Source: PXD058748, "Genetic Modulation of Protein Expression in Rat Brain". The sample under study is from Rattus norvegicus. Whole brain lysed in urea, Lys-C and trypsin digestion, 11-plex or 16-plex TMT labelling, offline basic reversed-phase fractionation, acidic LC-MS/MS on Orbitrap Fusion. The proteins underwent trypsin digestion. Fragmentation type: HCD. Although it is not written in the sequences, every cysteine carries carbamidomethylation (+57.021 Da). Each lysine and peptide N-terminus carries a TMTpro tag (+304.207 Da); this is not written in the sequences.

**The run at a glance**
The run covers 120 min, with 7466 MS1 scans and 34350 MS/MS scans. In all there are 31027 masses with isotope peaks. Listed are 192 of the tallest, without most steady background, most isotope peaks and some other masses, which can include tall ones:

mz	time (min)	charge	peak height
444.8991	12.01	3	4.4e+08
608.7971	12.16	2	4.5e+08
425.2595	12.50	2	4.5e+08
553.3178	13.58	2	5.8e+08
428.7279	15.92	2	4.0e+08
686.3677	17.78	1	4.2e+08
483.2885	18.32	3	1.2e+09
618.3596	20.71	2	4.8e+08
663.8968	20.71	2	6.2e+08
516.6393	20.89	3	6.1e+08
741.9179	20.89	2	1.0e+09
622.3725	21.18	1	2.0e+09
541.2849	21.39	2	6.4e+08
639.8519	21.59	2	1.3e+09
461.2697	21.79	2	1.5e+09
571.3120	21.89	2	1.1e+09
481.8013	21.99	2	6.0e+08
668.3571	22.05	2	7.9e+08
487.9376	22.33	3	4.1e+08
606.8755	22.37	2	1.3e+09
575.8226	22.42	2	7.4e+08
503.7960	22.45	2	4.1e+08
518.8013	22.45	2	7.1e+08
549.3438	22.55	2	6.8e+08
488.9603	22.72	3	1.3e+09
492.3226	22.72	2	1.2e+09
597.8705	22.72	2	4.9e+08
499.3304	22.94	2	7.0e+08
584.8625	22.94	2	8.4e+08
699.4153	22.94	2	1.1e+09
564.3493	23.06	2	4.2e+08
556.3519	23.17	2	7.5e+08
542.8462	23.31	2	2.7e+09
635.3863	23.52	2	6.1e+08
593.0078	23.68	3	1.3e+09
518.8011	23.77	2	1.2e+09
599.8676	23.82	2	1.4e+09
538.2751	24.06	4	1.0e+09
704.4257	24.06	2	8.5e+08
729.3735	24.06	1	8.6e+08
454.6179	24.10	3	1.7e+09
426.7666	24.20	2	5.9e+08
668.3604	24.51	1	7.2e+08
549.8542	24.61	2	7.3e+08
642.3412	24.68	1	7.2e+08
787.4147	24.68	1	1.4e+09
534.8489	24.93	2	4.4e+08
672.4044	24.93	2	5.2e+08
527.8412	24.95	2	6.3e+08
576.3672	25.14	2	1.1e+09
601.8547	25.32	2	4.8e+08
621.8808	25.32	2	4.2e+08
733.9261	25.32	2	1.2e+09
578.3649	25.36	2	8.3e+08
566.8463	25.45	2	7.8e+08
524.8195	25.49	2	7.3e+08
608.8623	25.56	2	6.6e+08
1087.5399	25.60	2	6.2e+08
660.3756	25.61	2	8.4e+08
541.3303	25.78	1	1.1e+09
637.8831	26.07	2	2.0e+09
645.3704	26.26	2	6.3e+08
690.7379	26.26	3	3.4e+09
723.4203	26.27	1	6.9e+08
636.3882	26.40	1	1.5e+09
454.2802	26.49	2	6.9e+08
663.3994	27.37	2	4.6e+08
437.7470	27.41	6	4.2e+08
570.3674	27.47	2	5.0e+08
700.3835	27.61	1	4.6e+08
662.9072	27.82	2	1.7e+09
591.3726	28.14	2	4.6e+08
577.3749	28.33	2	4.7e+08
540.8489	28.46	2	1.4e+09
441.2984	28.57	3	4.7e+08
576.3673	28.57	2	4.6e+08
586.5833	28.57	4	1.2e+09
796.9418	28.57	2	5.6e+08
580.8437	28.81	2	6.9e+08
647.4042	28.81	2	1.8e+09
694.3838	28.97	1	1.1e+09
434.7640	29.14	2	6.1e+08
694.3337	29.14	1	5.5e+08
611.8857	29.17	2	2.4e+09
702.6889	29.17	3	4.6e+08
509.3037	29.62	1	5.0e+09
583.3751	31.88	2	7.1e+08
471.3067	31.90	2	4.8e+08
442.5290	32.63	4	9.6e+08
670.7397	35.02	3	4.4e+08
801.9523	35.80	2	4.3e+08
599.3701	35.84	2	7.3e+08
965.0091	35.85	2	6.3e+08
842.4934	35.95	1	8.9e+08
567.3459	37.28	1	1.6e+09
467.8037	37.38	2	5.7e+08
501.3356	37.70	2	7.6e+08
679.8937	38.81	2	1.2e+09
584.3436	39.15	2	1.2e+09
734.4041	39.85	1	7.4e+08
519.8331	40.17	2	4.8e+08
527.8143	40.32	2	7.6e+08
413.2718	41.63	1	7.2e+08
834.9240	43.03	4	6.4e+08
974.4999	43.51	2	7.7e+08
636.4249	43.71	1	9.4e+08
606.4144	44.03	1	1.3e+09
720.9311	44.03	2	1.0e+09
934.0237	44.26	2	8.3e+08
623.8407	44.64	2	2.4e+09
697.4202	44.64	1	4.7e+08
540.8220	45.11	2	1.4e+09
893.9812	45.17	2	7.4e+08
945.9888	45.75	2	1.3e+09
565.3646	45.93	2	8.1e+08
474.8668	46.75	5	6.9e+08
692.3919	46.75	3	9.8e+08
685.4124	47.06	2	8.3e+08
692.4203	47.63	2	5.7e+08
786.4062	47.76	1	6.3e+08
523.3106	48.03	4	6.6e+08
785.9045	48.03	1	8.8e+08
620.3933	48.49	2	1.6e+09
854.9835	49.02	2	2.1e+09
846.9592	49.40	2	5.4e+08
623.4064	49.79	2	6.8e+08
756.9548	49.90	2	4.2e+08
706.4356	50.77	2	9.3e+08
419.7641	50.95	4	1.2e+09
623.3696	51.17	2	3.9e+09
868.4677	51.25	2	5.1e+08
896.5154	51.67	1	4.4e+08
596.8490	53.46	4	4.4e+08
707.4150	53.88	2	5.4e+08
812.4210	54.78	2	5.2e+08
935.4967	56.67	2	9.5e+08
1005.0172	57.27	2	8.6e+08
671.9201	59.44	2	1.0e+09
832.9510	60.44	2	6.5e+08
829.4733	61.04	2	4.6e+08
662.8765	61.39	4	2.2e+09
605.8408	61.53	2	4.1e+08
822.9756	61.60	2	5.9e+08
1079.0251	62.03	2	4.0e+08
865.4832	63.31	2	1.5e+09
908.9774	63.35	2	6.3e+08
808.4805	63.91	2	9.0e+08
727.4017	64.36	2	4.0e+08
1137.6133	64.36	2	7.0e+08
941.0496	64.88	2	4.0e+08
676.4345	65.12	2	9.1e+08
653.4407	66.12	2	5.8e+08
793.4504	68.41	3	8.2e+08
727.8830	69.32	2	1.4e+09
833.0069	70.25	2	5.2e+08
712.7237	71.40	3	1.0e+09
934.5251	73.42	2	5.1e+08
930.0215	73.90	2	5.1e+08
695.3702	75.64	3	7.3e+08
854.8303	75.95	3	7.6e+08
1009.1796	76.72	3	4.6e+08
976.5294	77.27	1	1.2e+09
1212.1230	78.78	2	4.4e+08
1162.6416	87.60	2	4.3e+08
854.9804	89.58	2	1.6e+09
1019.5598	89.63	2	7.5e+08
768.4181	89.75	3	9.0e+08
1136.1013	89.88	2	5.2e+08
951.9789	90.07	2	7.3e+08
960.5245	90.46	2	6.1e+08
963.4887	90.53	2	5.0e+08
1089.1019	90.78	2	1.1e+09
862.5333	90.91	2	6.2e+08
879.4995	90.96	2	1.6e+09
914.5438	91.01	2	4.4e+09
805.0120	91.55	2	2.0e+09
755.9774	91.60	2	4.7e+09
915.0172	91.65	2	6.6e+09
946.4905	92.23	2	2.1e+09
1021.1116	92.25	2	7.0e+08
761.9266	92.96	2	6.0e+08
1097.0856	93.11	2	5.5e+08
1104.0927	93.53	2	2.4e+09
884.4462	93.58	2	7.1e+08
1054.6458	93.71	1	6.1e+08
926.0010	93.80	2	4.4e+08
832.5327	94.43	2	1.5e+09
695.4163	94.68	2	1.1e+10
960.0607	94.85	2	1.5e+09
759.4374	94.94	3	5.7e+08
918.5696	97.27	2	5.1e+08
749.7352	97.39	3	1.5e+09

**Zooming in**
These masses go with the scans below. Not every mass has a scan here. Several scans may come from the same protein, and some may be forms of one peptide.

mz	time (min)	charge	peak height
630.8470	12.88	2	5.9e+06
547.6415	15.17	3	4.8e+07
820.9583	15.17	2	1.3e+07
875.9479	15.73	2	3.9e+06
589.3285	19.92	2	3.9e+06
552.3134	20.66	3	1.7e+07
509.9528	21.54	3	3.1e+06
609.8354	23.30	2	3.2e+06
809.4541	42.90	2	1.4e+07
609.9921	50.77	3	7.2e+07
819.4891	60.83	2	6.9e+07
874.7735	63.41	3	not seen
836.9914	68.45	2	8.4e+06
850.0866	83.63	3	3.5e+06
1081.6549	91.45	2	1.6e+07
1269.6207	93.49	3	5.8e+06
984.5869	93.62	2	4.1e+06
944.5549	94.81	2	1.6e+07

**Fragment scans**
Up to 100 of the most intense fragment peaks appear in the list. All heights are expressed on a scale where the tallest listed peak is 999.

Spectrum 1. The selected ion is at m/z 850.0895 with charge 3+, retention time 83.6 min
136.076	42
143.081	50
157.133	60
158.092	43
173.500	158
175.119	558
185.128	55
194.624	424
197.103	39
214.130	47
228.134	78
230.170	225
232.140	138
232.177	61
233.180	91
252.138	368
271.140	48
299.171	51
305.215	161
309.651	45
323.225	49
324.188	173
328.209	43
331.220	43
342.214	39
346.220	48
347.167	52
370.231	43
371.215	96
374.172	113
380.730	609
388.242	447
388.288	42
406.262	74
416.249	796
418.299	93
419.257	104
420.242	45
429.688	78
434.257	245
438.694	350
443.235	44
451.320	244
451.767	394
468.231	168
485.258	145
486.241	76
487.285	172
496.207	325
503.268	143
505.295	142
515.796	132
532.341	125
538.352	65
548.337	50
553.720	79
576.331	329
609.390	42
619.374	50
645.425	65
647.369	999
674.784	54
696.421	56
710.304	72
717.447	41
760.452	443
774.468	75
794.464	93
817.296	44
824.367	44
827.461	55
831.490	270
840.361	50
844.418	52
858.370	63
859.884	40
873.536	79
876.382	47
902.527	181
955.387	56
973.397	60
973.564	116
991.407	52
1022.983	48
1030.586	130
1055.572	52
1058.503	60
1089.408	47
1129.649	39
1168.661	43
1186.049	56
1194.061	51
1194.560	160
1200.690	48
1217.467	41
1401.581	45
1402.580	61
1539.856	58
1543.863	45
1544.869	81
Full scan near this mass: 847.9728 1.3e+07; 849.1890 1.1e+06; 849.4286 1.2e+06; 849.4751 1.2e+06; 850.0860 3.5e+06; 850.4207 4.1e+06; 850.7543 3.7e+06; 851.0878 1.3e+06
Best hit: EAAALAAAGVALEDDEEDDGRR
Probability: 99%
Marked peaks: 647.369 -> b4, 175.119 -> y1, 388.242 -> y3, 760.452 -> b5, 194.624 -> y3 2+, 252.138 -> y4 2+, 438.694 -> y7 2+, 576.331 -> b3, 496.207 -> y8 2+, 831.490 -> b6, 434.257 -> b1, 902.527 -> b7, 487.285 -> b2-H2O, 305.215 -> cleaved tag, 485.258 -> y4-H2O, 503.268 -> y4, 505.295 -> b2, 1030.586 -> b9, 973.564 -> b8, 374.172 -> y6 2+, 371.215 -> y3-NH3, 553.720 -> y9 2+, 429.688 -> y7-H2O 2+, 228.134 -> internal AGV, 486.241 -> y4-NH3, 406.262 -> a1, 710.304 -> y12 2+, 858.370 -> y7-H2O, 1402.580 -> y12-NH3, 157.133 -> internal AL-CO, 973.397 -> y8-H2O, 185.128 -> internal AL, 674.784 -> y11 2+, 991.407 -> y8, 844.418 -> parent-NH3 3+, 299.171 -> internal AAGV, 619.374 -> a4, 548.337 -> a3, 143.081 -> internal AA, 1200.690 -> b11, 271.140 -> internal AAAG, 1089.408 -> y9-NH3, 876.382 -> y7, 214.130 -> internal GR, 309.651 -> y5 2+, 1401.581 -> y12-H2O, 331.220 -> y2, 370.231 -> y3-H2O, 158.092 -> y1-NH3, 1217.467 -> y10-H2O, 1129.649 -> b10

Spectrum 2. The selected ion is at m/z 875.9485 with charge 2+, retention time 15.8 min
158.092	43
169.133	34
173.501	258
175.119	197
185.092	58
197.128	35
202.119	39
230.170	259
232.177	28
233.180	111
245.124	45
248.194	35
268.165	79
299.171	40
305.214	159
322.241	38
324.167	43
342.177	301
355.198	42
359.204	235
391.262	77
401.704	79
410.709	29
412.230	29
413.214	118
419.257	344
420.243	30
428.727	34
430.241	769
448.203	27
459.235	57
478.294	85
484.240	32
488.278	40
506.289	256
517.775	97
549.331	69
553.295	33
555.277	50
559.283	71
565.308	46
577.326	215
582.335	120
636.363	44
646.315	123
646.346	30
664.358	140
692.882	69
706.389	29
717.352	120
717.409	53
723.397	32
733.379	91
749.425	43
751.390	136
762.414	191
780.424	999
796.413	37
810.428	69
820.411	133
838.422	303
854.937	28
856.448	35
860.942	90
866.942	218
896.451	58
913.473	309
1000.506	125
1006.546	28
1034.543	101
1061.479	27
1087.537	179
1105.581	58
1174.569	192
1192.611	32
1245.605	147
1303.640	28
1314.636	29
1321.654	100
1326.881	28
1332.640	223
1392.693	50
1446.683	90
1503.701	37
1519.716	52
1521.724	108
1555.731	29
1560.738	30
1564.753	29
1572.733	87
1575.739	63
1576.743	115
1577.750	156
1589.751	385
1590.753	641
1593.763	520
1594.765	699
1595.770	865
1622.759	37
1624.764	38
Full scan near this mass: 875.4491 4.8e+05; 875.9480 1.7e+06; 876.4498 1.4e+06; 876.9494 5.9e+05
Best hit: NSASSSPVASEAPSR
Probability: 99%
Marked peaks: 430.241 -> y4, 419.257 -> b1, 913.473 -> y9, 838.422 -> b6, 342.177 -> y3-NH3, 506.289 -> b2, 359.204 -> y3, 1332.640 -> y14, 866.942 -> parent-H2O 2+, 577.326 -> b3, 175.119 -> y1, 1174.569 -> y12, 1087.537 -> y11, 305.214 -> cleaved tag, 1245.605 -> y13, 664.358 -> b4, 751.390 -> b5, 820.411 -> b6-H2O, 1000.506 -> y10, 646.315 -> y6, 717.352 -> y7, 413.214 -> y4-NH3, 1034.543 -> b8, 1321.654 -> b11, 733.379 -> b5-H2O, 478.294 -> a2, 268.165 -> internal PVA, 391.262 -> a1, 559.283 -> y5, 810.428 -> a6, 549.331 -> a3, 1105.581 -> b9, 185.092 -> internal SP, 896.451 -> y9-NH3, 1392.693 -> b12, 555.277 -> internal PVASEA, 245.124 -> y2-NH3, 636.363 -> a4, 158.092 -> y1-NH3, 355.198 -> internal SPVA, 488.278 -> b2-H2O, 197.128 -> internal PV, 169.133 -> internal PV-CO, 484.240 -> internal PVASE, 1192.611 -> b10, 723.397 -> a5, 646.346 -> b4-H2O, 1314.636 -> y14-H2O, 412.230 -> y4-H2O, 1006.546 -> a8, 1303.640 -> b11-H2O

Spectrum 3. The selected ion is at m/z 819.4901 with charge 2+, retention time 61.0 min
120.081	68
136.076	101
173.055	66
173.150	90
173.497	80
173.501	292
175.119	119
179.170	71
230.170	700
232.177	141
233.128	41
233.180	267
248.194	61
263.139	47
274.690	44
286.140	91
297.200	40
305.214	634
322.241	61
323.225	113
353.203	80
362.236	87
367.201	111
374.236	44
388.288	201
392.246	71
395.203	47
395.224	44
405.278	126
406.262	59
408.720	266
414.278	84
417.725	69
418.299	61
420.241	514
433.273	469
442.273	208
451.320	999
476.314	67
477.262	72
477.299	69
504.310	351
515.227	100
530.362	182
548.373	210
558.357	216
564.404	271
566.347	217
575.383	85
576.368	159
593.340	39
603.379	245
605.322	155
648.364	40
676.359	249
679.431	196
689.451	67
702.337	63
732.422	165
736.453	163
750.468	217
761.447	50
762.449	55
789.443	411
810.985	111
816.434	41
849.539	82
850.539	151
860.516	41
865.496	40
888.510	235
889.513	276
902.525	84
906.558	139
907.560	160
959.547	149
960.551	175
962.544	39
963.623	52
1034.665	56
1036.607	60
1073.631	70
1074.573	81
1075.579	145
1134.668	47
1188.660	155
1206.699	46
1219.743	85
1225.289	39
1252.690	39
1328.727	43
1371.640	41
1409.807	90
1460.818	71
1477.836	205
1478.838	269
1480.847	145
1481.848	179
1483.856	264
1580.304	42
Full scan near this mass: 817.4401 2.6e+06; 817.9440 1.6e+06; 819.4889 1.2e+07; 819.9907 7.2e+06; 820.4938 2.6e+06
Best hit: QAVEGLGDLK
Probability: 99%
Marked peaks: 451.320 -> y1, 305.214 -> cleaved tag, 433.273 -> b1, 789.443 -> b5, 504.310 -> b2, 564.404 -> y2, 603.379 -> b3, 679.431 -> y3, 960.551 -> b7 isotope, 732.422 -> b4, 736.453 -> y4, 907.560 -> y6 isotope, 959.547 -> b7, 906.558 -> y6, 405.278 -> a1, 286.140 -> internal VEG, 575.383 -> a3, 902.525 -> b6, 849.539 -> y5, 1074.573 -> b8, 476.314 -> a2, 761.447 -> a5, 1134.668 -> y8

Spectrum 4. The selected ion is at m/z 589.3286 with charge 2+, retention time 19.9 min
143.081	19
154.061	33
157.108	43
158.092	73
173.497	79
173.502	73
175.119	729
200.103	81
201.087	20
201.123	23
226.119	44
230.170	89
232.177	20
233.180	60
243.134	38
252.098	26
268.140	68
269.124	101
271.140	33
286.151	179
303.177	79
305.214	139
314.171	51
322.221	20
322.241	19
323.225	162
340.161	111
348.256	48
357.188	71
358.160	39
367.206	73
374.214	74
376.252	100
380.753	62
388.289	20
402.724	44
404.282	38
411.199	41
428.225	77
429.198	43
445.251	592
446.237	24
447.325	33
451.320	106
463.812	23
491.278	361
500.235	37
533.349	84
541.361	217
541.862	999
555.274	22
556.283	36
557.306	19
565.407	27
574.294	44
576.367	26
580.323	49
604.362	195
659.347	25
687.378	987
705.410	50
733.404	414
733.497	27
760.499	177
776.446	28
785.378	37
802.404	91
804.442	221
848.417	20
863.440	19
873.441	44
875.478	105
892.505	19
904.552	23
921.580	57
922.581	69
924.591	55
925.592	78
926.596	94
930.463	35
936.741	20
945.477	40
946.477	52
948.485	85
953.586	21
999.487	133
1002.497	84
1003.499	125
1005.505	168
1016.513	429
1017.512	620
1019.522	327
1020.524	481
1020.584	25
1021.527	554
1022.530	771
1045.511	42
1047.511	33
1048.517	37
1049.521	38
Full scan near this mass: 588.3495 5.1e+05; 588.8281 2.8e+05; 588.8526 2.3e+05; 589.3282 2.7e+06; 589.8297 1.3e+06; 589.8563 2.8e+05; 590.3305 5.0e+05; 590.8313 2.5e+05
Best hit: ADLEAAQR
Probability: 99%
Marked peaks: 687.378 -> y6, 175.119 -> y1, 445.251 -> y4, 733.404 -> b4, 491.278 -> b2, 804.442 -> b5, 604.362 -> b3, 286.151 -> y2-NH3, 305.214 -> cleaved tag, 875.478 -> b6, 376.252 -> b1, 802.404 -> y7, 303.177 -> y2, 428.225 -> y4-NH3, 374.214 -> y3, 158.092 -> y1-NH3, 357.188 -> y3-NH3, 314.171 -> internal LEA, 705.410 -> a4, 580.323 -> parent-H2O 2+, 348.256 -> a1, 574.294 -> y5, 429.198 -> internal DLEA, 157.108 -> y1-H2O, 358.160 -> internal DLE, 785.378 -> y7-NH3, 556.283 -> y5-H2O, 271.140 -> internal AAQ, 776.446 -> a5, 576.367 -> a3

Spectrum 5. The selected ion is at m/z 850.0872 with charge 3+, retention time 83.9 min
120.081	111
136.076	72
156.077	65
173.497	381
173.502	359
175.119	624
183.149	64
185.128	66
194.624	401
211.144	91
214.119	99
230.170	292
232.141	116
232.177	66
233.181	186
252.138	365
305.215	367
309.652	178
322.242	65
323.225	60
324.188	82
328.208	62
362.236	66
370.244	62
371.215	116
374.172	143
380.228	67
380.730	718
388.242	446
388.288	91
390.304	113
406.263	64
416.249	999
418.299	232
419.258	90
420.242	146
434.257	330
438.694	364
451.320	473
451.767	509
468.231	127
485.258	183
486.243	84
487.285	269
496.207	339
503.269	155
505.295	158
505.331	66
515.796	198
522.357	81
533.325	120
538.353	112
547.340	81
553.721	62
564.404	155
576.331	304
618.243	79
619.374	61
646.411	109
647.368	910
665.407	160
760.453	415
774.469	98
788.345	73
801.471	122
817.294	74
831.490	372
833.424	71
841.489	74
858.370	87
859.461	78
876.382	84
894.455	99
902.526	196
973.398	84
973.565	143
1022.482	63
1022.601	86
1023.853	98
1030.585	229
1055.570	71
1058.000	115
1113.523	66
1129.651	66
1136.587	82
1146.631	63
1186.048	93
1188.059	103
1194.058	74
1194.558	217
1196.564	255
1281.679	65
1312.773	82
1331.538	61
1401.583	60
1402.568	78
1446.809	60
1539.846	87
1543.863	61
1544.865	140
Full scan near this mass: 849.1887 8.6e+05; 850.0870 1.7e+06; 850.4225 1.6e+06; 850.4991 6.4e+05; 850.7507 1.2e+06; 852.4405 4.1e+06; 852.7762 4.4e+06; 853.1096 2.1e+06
The same precursor as scan 1 and at about the same time. Shared peaks include that scan's y4, y4 2+, y5 2+, y6 2+, y7, y7 2+, y8 2+ and y9 2+.
Best hit: EAAALAAAGVALEDDEEDDGRR
Probability: 99%
Marked peaks: 647.368 -> b4, 175.119 -> y1, 388.242 -> y3, 760.453 -> b5, 194.624 -> y3 2+, 831.490 -> b6, 305.215 -> cleaved tag, 252.138 -> y4 2+, 438.694 -> y7 2+, 496.207 -> y8 2+, 434.257 -> b1, 576.331 -> b3, 487.285 -> b2-H2O, 1030.585 -> b9, 902.526 -> b7, 485.258 -> y4-H2O, 309.652 -> y5 2+, 505.295 -> b2, 503.269 -> y4, 374.172 -> y6 2+, 973.565 -> b8, 371.215 -> y3-NH3, 1058.000 -> y21 2+, 214.119 -> internal AAA, 858.370 -> y7-H2O, 1539.846 -> b14-H2O, 876.382 -> y7, 973.398 -> y8-H2O, 486.243 -> y4-NH3, 618.243 -> y10 2+, 1402.568 -> y12-NH3, 788.345 -> y14 2+, 1129.651 -> b10, 185.128 -> internal AL, 406.263 -> a1, 1022.482 -> y20 2+, 553.721 -> y9 2+, 619.374 -> a4, 1331.538 -> y11-NH3, 1401.583 -> y12-H2O

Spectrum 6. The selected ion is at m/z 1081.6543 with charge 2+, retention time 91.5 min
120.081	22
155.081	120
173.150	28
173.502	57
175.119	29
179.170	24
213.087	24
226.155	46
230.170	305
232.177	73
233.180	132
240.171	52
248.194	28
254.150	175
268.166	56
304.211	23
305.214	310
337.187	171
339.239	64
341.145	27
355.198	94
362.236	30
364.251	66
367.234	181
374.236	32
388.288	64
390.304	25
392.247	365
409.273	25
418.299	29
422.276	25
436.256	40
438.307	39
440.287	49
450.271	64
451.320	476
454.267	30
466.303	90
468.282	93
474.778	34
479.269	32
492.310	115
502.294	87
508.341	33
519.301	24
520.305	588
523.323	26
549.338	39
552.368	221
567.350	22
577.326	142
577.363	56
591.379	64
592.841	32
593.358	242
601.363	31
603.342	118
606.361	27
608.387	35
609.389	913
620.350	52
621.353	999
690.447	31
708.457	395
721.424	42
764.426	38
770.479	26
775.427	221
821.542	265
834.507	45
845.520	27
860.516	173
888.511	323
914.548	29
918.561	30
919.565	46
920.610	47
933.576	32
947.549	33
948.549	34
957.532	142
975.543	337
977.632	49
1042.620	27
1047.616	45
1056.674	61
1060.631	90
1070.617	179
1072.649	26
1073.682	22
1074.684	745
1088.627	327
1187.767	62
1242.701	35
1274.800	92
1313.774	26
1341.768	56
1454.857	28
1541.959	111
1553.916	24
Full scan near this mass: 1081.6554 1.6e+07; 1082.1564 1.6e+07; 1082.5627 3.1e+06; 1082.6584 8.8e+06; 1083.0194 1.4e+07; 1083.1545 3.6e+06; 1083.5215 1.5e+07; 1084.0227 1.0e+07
Best hit: SQTPGISLPGVLVGTK
Probability: 99%
Marked peaks: 621.353 -> b3, 609.389 -> y3, 1074.684 -> y8, 520.305 -> b2, 451.320 -> y1, 708.457 -> y4, 392.247 -> b1, 975.543 -> b7, 1088.627 -> b8, 888.511 -> b6, 305.214 -> cleaved tag, 821.542 -> y5, 593.358 -> a3, 552.368 -> y2, 775.427 -> b5, 367.234 -> internal LPGV, 1070.617 -> b8-H2O, 254.150 -> internal PGV, 860.516 -> a6, 957.532 -> b7-H2O, 155.081 -> internal PG, 603.342 -> b3-H2O, 492.310 -> a2, 1541.959 -> y13, 355.198 -> internal PGIS, 468.282 -> internal PGISL, 1274.800 -> y10, 466.303 -> internal PGVLV, 1060.631 -> a8, 502.294 -> b2-H2O, 364.251 -> a1, 591.379 -> y3-H2O, 1187.767 -> y9, 1056.674 -> y8-H2O, 1341.768 -> b11, 268.166 -> internal PGI, 977.632 -> y7, 920.610 -> y6, 1242.701 -> b10, 948.549 -> a7 isotope, 947.549 -> a7, 690.447 -> y4-H2O, 1454.857 -> b12, 1072.649 -> parent-H2O 2+, 523.323 -> internal PGVLVG, 1313.774 -> a11, 1553.916 -> b13

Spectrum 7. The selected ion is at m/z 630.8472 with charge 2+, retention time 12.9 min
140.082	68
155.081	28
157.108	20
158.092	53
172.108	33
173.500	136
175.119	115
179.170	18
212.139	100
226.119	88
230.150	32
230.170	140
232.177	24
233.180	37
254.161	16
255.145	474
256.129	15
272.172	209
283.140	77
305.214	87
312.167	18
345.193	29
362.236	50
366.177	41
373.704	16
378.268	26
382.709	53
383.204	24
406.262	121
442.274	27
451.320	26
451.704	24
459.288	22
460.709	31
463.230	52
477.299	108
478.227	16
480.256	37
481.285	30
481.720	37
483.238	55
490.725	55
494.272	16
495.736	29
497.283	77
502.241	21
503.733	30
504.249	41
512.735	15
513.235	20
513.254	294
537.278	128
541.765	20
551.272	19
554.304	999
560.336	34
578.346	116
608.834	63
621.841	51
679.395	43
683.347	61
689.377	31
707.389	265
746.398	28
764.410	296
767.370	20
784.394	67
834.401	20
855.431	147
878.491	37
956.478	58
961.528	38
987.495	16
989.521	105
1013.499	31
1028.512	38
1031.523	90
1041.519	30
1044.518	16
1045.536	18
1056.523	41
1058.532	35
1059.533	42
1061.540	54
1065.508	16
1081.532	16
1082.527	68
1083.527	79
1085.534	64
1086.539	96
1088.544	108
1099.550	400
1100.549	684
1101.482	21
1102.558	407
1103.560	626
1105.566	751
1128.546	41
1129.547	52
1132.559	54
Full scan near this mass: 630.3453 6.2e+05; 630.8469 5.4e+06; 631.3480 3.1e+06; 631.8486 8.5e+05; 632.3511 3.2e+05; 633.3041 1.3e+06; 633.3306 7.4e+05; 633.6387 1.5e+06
Best hit: TATEGPQPR
Probability: 99%
Marked peaks: 554.304 -> y5, 255.145 -> y2-NH3, 764.410 -> b5, 707.389 -> b4, 272.172 -> y2, 855.431 -> y8, 537.278 -> y5-NH3, 406.262 -> b1, 578.346 -> b3, 175.119 -> y1, 477.299 -> b2, 989.521 -> b7, 305.214 -> cleaved tag, 283.140 -> internal GPQ, 497.283 -> y4, 784.394 -> y7, 683.347 -> y6, 158.092 -> y1-NH3, 621.841 -> parent-H2O 2+, 679.395 -> a4, 961.528 -> a7, 480.256 -> y4-NH3, 560.336 -> b3-H2O, 689.377 -> b4-H2O, 746.398 -> b5-H2O, 378.268 -> a1, 383.204 -> y3-NH3, 459.288 -> b2-H2O, 157.108 -> y1-H2O, 767.370 -> y7-NH3, 254.161 -> y2-H2O

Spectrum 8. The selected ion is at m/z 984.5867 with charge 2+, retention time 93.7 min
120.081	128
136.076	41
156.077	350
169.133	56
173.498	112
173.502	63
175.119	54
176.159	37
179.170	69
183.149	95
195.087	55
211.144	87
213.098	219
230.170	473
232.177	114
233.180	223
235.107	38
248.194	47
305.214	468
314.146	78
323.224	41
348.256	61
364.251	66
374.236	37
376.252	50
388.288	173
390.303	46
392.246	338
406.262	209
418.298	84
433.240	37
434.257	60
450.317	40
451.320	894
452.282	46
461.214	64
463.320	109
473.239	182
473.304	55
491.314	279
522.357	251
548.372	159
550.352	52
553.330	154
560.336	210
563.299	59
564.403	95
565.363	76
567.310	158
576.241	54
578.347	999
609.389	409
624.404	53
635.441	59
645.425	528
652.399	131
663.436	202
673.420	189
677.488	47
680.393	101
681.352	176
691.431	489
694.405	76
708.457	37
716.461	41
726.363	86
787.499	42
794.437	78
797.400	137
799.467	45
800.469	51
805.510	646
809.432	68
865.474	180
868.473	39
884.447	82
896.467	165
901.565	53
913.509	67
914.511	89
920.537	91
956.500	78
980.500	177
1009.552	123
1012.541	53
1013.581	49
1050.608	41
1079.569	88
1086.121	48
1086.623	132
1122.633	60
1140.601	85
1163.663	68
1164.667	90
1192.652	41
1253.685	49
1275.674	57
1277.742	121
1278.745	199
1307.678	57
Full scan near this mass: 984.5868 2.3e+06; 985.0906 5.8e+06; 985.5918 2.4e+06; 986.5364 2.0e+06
Best hit: SVSIPLFDPVSAK
Probability: 99%
Marked peaks: 578.347 -> b3, 451.320 -> y1, 805.510 -> y5, 691.431 -> b4, 305.214 -> cleaved tag, 609.389 -> y3, 392.246 -> b1, 491.314 -> b2, 522.357 -> y2, 560.336 -> b3-H2O, 663.436 -> a4, 673.420 -> b4-H2O, 473.239 -> internal PLFD, 120.081 -> Imm-F, 1277.742 -> y9, 463.320 -> a2, 920.537 -> y6, 1164.667 -> b8 isotope, 1163.663 -> b8, 364.251 -> a1, 473.304 -> b2-H2O, 901.565 -> b6, 550.352 -> a3, 787.499 -> y5-H2O, 708.457 -> y4

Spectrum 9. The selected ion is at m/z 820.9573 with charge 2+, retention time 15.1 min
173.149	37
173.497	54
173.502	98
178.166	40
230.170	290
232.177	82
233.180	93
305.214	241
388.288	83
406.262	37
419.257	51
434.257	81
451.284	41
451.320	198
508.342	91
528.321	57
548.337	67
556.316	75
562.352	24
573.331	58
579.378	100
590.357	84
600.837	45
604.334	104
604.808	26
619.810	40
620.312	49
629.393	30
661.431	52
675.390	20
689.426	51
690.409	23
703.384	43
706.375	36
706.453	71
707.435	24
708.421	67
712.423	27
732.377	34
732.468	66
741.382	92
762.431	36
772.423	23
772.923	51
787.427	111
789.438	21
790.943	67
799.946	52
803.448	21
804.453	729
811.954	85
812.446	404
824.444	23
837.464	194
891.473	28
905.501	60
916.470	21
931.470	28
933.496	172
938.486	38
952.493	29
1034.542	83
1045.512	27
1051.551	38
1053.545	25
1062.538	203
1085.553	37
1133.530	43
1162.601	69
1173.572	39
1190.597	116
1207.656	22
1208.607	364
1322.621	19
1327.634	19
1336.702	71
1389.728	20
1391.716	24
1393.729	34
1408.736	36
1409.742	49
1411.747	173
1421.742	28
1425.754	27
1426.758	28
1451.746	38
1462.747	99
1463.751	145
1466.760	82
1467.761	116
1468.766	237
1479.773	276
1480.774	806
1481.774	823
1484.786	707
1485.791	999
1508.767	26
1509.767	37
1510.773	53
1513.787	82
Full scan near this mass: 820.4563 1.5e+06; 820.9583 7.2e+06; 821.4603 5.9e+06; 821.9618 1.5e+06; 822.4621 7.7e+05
Best hit: ERVDEEQK
Probability: 99%
Marked peaks: 804.453 -> b4, 812.446 -> parent-NH3 2+, 305.214 -> cleaved tag, 1062.538 -> b6, 451.320 -> y1, 837.464 -> y4, 933.496 -> b5, 1190.597 -> b7, 787.427 -> b4-NH3, 604.334 -> y7 2+, 579.378 -> y2, 811.954 -> parent-H2O 2+, 590.357 -> b2, 1034.542 -> y6-NH3, 434.257 -> b1, 1162.601 -> a7, 708.421 -> y3, 905.501 -> a5, 573.331 -> b2-NH3, 661.431 -> a3, 689.426 -> b3, 1173.572 -> b7-NH3, 1051.551 -> y6, 406.262 -> a1, 952.493 -> y5, 1045.512 -> b6-NH3, 690.409 -> y3-H2O, 1207.656 -> y7, 916.470 -> b5-NH3

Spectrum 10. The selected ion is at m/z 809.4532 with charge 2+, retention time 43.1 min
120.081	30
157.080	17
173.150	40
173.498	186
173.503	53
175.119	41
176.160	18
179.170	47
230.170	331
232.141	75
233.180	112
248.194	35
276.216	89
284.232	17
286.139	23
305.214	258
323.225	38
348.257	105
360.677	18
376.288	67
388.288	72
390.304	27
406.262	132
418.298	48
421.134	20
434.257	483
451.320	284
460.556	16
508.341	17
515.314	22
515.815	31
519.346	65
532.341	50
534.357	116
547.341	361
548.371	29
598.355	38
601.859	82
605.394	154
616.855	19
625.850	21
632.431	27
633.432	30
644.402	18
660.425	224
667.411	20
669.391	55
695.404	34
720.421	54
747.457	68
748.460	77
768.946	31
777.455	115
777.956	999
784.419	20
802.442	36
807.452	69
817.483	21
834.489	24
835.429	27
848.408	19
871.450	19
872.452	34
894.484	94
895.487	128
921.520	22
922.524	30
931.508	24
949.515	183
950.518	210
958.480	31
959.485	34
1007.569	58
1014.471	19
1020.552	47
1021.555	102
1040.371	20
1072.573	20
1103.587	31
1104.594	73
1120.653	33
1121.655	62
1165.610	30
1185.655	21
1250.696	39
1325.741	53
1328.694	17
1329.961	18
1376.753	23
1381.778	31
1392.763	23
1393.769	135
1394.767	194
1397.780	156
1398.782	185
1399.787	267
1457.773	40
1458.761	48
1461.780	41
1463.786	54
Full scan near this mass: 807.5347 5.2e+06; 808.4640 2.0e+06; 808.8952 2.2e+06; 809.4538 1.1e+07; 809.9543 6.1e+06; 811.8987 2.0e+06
Best hit: ELLSSDAM[Oxidation]K
Probability: 99%
Marked peaks: 434.257 -> b1, 547.341 -> b2, 451.320 -> y1, 305.214 -> cleaved tag, 660.425 -> b3, 950.518 -> b6 isotope, 949.515 -> b6, 605.394 -> y3-CH4SO, 406.262 -> a1, 534.357 -> y2-CH4SO, 777.455 -> parent-CH4SO 2+, 894.484 -> y6-CH4SO, 807.452 -> y5-CH4SO, 747.457 -> b4, 519.346 -> a2, 1007.569 -> y7-CH4SO, 669.391 -> y3, 720.421 -> y4-CH4SO, 1020.552 -> b7, 598.355 -> y2, 959.485 -> y6 isotope, 1120.653 -> y8-CH4SO, 958.480 -> y6, 1103.587 -> b8-CH4SO, 632.431 -> a3, 834.489 -> b5, 931.508 -> b6-H2O, 921.520 -> a6, 784.419 -> y4, 871.450 -> y5

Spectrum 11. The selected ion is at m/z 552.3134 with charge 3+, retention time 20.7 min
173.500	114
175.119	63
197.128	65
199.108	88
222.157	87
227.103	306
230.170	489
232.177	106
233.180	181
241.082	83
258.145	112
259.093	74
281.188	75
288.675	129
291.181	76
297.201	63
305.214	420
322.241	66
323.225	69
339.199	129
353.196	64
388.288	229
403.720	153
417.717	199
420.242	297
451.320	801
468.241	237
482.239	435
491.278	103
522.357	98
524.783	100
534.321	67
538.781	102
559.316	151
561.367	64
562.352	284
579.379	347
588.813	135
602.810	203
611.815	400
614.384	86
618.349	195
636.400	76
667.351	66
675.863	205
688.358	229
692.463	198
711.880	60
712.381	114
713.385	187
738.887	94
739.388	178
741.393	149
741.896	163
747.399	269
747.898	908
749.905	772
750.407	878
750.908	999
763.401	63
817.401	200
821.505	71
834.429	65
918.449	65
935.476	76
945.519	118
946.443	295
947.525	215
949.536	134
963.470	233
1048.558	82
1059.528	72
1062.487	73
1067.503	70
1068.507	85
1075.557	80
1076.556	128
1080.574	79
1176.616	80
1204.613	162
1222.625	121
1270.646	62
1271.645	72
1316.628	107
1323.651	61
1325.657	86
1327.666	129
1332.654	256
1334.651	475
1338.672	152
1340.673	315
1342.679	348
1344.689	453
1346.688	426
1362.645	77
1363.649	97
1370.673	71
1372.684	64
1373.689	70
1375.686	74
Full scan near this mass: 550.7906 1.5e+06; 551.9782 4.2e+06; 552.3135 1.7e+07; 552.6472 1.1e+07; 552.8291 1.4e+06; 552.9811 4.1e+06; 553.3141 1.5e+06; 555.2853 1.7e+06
Best hit: DREEEIQK
Probability: 99%
Marked peaks: 451.320 -> y1, 482.239 -> b5 2+, 305.214 -> cleaved tag, 579.379 -> y2, 420.242 -> b1, 946.443 -> b5-NH3, 562.352 -> y2-NH3, 963.470 -> b5, 688.358 -> b3-NH3, 602.810 -> b7 2+, 817.401 -> b4-NH3, 417.717 -> b4 2+, 692.463 -> y3, 618.349 -> y7 2+, 1204.613 -> b7, 559.316 -> b2-NH3, 288.675 -> b2 2+, 1076.556 -> b6, 538.781 -> b6 2+, 1048.558 -> a6, 1176.616 -> a7, 935.476 -> a5, 1059.528 -> b6-NH3, 821.505 -> y4, 834.429 -> b4, 561.367 -> y2-H2O, 353.196 -> b3 2+

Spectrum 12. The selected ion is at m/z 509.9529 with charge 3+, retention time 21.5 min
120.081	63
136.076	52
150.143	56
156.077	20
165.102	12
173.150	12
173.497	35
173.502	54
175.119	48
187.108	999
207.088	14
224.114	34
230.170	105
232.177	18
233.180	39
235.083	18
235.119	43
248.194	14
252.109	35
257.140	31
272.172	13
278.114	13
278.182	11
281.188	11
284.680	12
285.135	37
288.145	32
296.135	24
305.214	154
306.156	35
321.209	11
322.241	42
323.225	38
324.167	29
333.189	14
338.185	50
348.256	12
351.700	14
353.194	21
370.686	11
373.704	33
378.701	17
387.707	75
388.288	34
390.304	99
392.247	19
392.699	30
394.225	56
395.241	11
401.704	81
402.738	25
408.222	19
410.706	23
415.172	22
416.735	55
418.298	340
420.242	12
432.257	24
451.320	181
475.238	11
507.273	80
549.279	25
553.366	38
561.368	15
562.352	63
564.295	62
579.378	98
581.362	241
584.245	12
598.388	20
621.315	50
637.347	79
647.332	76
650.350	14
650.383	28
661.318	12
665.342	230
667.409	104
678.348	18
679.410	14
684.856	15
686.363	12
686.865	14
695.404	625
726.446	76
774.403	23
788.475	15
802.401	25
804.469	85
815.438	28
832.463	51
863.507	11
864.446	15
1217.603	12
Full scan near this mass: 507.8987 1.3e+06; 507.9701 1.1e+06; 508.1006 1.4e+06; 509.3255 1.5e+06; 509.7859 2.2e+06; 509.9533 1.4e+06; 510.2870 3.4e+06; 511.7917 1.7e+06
Best hit: SDGTHFQK
Probability: 99%
Marked peaks: 665.342 -> b4, 451.320 -> y1, 305.214 -> cleaved tag, 579.378 -> y2, 401.704 -> b5 2+, 507.273 -> b2, 637.347 -> a4, 647.332 -> b4-H2O, 726.446 -> y3, 120.081 -> Imm-F, 562.352 -> y2-NH3, 564.295 -> b3, 392.699 -> b5-H2O 2+, 802.401 -> b5, 432.257 -> y4 2+, 774.403 -> a5, 392.247 -> b1, 561.368 -> y2-H2O, 475.238 -> b6 2+, 863.507 -> y4

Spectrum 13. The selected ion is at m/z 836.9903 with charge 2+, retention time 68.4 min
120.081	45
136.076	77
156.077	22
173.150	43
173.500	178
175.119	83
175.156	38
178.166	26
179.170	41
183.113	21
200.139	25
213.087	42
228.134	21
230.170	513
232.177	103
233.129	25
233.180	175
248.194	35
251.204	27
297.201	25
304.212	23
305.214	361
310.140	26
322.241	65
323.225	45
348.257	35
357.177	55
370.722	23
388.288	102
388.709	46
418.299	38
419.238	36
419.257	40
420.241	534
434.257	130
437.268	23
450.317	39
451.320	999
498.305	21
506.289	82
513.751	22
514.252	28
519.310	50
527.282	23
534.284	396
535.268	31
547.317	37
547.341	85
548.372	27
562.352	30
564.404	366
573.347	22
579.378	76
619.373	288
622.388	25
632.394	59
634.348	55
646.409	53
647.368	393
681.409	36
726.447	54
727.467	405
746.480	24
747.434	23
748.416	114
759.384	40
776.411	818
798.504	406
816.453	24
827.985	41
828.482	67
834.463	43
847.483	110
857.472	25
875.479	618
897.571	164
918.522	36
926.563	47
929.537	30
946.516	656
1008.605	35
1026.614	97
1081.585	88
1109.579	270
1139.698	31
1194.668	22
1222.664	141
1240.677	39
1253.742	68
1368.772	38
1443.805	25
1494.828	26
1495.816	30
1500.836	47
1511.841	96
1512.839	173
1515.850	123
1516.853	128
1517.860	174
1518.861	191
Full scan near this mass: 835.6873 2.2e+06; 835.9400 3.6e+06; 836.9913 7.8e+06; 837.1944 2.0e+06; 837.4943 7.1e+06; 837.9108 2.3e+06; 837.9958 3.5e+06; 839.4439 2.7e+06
Best hit: DNIEVAYLK
Probability: 99%
Marked peaks: 451.320 -> y1, 776.411 -> b4, 946.516 -> b6, 875.479 -> b5, 420.241 -> b1, 798.504 -> y4, 727.467 -> y3, 534.284 -> b2, 647.368 -> b3, 564.404 -> y2, 305.214 -> cleaved tag, 619.373 -> a3, 1109.579 -> b7, 897.571 -> y5, 1222.664 -> b8, 748.416 -> a4, 847.483 -> a5, 1026.614 -> y6, 1081.585 -> a7, 506.289 -> a2, 136.076 -> Imm-Y, 1253.742 -> y8, 828.482 -> parent-NH3 2+, 357.177 -> internal NIE, 827.985 -> parent-H2O 2+, 759.384 -> b4-NH3, 918.522 -> a6, 1008.605 -> y6-H2O, 1139.698 -> y7, 200.139 -> internal NI-CO, 857.472 -> b5-H2O, 1194.668 -> a8, 228.134 -> internal NI

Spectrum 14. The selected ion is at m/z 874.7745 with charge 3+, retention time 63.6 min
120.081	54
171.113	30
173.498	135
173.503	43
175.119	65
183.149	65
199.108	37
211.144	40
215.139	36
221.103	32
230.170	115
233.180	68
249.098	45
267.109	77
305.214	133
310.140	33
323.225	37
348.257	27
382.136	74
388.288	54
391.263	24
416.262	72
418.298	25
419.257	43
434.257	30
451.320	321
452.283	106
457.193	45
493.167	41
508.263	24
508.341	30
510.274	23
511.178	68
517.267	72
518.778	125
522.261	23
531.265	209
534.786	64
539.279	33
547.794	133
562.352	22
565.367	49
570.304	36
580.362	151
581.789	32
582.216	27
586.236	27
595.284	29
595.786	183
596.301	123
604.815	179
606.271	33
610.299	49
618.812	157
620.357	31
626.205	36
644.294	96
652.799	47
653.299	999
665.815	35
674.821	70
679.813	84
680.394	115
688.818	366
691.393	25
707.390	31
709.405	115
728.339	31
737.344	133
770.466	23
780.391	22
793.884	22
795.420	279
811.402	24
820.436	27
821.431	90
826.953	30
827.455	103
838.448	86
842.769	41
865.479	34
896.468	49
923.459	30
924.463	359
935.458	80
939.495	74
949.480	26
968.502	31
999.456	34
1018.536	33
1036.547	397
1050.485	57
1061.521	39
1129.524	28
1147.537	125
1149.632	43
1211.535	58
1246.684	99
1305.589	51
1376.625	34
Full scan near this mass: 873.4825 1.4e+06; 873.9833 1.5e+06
Best hit: FLDDEHEDAPLPTEEEK
Probability: 99%
Marked peaks: 653.299 -> b8 2+, 1036.547 -> y6, 688.818 -> b9 2+, 924.463 -> b5, 451.320 -> y1, 795.420 -> b4, 531.265 -> b6 2+, 595.786 -> b7 2+, 580.362 -> y2, 305.214 -> cleaved tag, 737.344 -> b10 2+, 518.778 -> y6 2+, 680.394 -> b3, 709.405 -> y3, 452.283 -> b1, 1246.684 -> y8, 644.294 -> b8-H2O 2+, 838.448 -> y4, 679.813 -> b9-H2O 2+, 267.109 -> internal EH, 382.136 -> internal DEH, 939.495 -> y5, 511.178 -> internal DEHE, 183.149 -> internal PL-CO, 120.081 -> Imm-F, 1305.589 -> b8, 565.367 -> b2, 896.468 -> a5, 249.098 -> internal EH-H2O, 457.193 -> internal PTEE, 1149.632 -> y7, 211.144 -> internal PL, 1061.521 -> b6, 199.108 -> internal PT, 1376.625 -> b9, 1018.536 -> y6-H2O, 728.339 -> b10-H2O 2+, 171.113 -> internal PT-CO, 820.436 -> y4-H2O, 586.236 -> internal PTEEE, 691.393 -> y3-H2O, 522.261 -> b6-H2O 2+, 793.884 -> b11 2+, 562.352 -> y2-H2O

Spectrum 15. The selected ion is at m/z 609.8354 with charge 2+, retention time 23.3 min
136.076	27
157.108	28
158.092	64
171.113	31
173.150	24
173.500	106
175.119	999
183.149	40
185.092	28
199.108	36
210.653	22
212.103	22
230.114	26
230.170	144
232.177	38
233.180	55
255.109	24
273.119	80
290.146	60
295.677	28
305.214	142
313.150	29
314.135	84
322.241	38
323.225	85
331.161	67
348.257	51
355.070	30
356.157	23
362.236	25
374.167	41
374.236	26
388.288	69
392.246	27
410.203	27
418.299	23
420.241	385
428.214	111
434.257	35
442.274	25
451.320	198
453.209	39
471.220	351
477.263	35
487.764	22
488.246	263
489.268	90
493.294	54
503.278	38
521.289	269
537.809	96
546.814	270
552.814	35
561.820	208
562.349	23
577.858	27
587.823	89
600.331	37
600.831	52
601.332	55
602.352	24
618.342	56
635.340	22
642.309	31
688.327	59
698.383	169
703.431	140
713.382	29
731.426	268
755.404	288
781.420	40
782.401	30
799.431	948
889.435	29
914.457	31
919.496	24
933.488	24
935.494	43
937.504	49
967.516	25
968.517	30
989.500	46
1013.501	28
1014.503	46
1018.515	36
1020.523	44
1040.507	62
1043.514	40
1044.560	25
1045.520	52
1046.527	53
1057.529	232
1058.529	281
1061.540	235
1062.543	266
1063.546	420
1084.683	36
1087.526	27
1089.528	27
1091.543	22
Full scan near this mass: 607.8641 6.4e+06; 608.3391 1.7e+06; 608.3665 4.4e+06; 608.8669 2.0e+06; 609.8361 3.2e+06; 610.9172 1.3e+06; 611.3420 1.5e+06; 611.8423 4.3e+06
Best hit: DTPIPTDR
Probability: 99%
Marked peaks: 175.119 -> y1, 799.431 -> y7, 420.241 -> b1, 471.220 -> y4-NH3, 521.289 -> b2, 731.426 -> b4, 488.246 -> y4, 698.383 -> y6, 305.214 -> cleaved tag, 703.431 -> a4, 314.135 -> internal PTD, 273.119 -> y2-NH3, 158.092 -> y1-NH3, 290.146 -> y2, 618.342 -> b3, 601.332 -> y5, 493.294 -> a2, 600.831 -> parent-H2O 2+, 374.167 -> y3-NH3, 781.420 -> y7-H2O, 503.278 -> b2-H2O, 600.331 -> b3-H2O, 199.108 -> internal TP, 171.113 -> internal TP-CO, 782.401 -> y7-NH3, 157.108 -> y1-H2O, 392.246 -> a1, 1044.560 -> b7

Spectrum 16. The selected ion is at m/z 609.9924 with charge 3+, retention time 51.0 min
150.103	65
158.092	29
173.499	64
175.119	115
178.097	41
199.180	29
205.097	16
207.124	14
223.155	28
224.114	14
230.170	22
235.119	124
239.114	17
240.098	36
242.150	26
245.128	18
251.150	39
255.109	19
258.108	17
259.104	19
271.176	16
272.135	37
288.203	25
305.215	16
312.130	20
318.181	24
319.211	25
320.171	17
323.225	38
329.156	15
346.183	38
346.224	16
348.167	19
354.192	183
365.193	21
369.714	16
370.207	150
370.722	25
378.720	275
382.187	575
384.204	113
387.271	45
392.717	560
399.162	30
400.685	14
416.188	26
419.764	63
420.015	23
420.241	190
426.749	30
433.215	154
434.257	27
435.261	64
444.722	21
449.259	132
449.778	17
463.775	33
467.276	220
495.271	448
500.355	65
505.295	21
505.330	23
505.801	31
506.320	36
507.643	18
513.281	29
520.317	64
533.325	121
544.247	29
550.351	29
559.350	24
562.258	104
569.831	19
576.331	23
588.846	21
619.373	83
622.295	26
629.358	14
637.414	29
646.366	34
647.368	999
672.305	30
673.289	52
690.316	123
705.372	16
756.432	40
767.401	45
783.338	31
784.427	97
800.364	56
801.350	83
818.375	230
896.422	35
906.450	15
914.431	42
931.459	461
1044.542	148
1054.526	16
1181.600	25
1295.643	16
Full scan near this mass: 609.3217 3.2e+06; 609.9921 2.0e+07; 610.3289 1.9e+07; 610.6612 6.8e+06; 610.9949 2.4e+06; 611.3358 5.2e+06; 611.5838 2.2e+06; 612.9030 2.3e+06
Best hit: DLNHLLQQESGNR
Probability: 99%
Marked peaks: 647.368 -> b3, 392.717 -> b4 2+, 931.459 -> y8, 818.375 -> y7, 420.241 -> b1, 433.215 -> y4, 370.207 -> internal LQQ, 1044.542 -> y9, 449.259 -> b5 2+, 690.316 -> y6, 533.325 -> b2, 175.119 -> y1, 384.204 -> b4-NH3 2+, 562.258 -> y5, 784.427 -> b4, 801.350 -> y7-NH3, 619.373 -> a3, 800.364 -> y7-H2O, 673.289 -> y6-NH3, 767.401 -> b4-NH3, 914.431 -> y8-NH3, 756.432 -> a4, 251.150 -> internal HL, 346.183 -> y3, 272.135 -> y2-NH3, 240.098 -> internal QE-H2O, 505.801 -> b6 2+, 672.305 -> y6-H2O, 544.247 -> y5-H2O, 158.092 -> y1-NH3, 223.155 -> internal HL-CO, 242.150 -> internal LQ, 416.188 -> y4-NH3, 1181.600 -> y10, 505.330 -> a2, 365.193 -> internal LNH, 259.104 -> internal SGN, 569.831 -> b7 2+, 258.108 -> internal QE, 1295.643 -> y11, 305.215 -> cleaved tag, 329.156 -> y3-NH3, 629.358 -> b3-H2O, 400.685 -> y7-H2O 2+

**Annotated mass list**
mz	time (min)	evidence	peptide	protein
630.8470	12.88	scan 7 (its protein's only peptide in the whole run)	TATEGPQPR	Nsmf (rests on one peptide)
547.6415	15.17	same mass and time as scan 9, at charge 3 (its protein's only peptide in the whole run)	ERVDEEQK	Scg2 (rests on one peptide)
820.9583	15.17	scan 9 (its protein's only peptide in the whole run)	ERVDEEQK	Scg2 (rests on one peptide)
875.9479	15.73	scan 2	NSASSSPVASEAPSR	Mindy2
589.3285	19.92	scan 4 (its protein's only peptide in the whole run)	ADLEAAQR	Psd (rests on one peptide)
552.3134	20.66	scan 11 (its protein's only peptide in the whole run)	DREEEIQK	Golga5 (rests on one peptide)
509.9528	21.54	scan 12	SDGTHFQK	Ift27
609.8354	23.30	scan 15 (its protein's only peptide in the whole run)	DTPIPTDR	Tbck (rests on one peptide)
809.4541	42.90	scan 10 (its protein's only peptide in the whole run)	ELLSSDAM[Oxidation]K	Inpp5a (rests on one peptide)
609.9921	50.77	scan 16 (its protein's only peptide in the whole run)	DLNHLLQQESGNR	Erc2 (rests on one peptide)
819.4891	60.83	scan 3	QAVEGLGDLK	Hars1
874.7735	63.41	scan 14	FLDDEHEDAPLPTEEEK	Rapgef4
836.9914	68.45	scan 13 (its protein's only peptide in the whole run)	DNIEVAYLK	Ide (rests on one peptide)
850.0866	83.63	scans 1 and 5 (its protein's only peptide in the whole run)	EAAALAAAGVALEDDEEDDGRR	Dennd6a (rests on one peptide)
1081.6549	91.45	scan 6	SQTPGISLPGVLVGTK	Ift27
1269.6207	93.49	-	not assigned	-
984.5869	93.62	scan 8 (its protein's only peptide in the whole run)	SVSIPLFDPVSAK	Apob (rests on one peptide)
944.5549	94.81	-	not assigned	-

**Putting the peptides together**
- Scans 6 and 12: 2 peptides of Intraflagellar transport 27 (Ift27, A0A8I5ZYK4). These scans cover residues 80-87 and 162-177 of its 239 residues.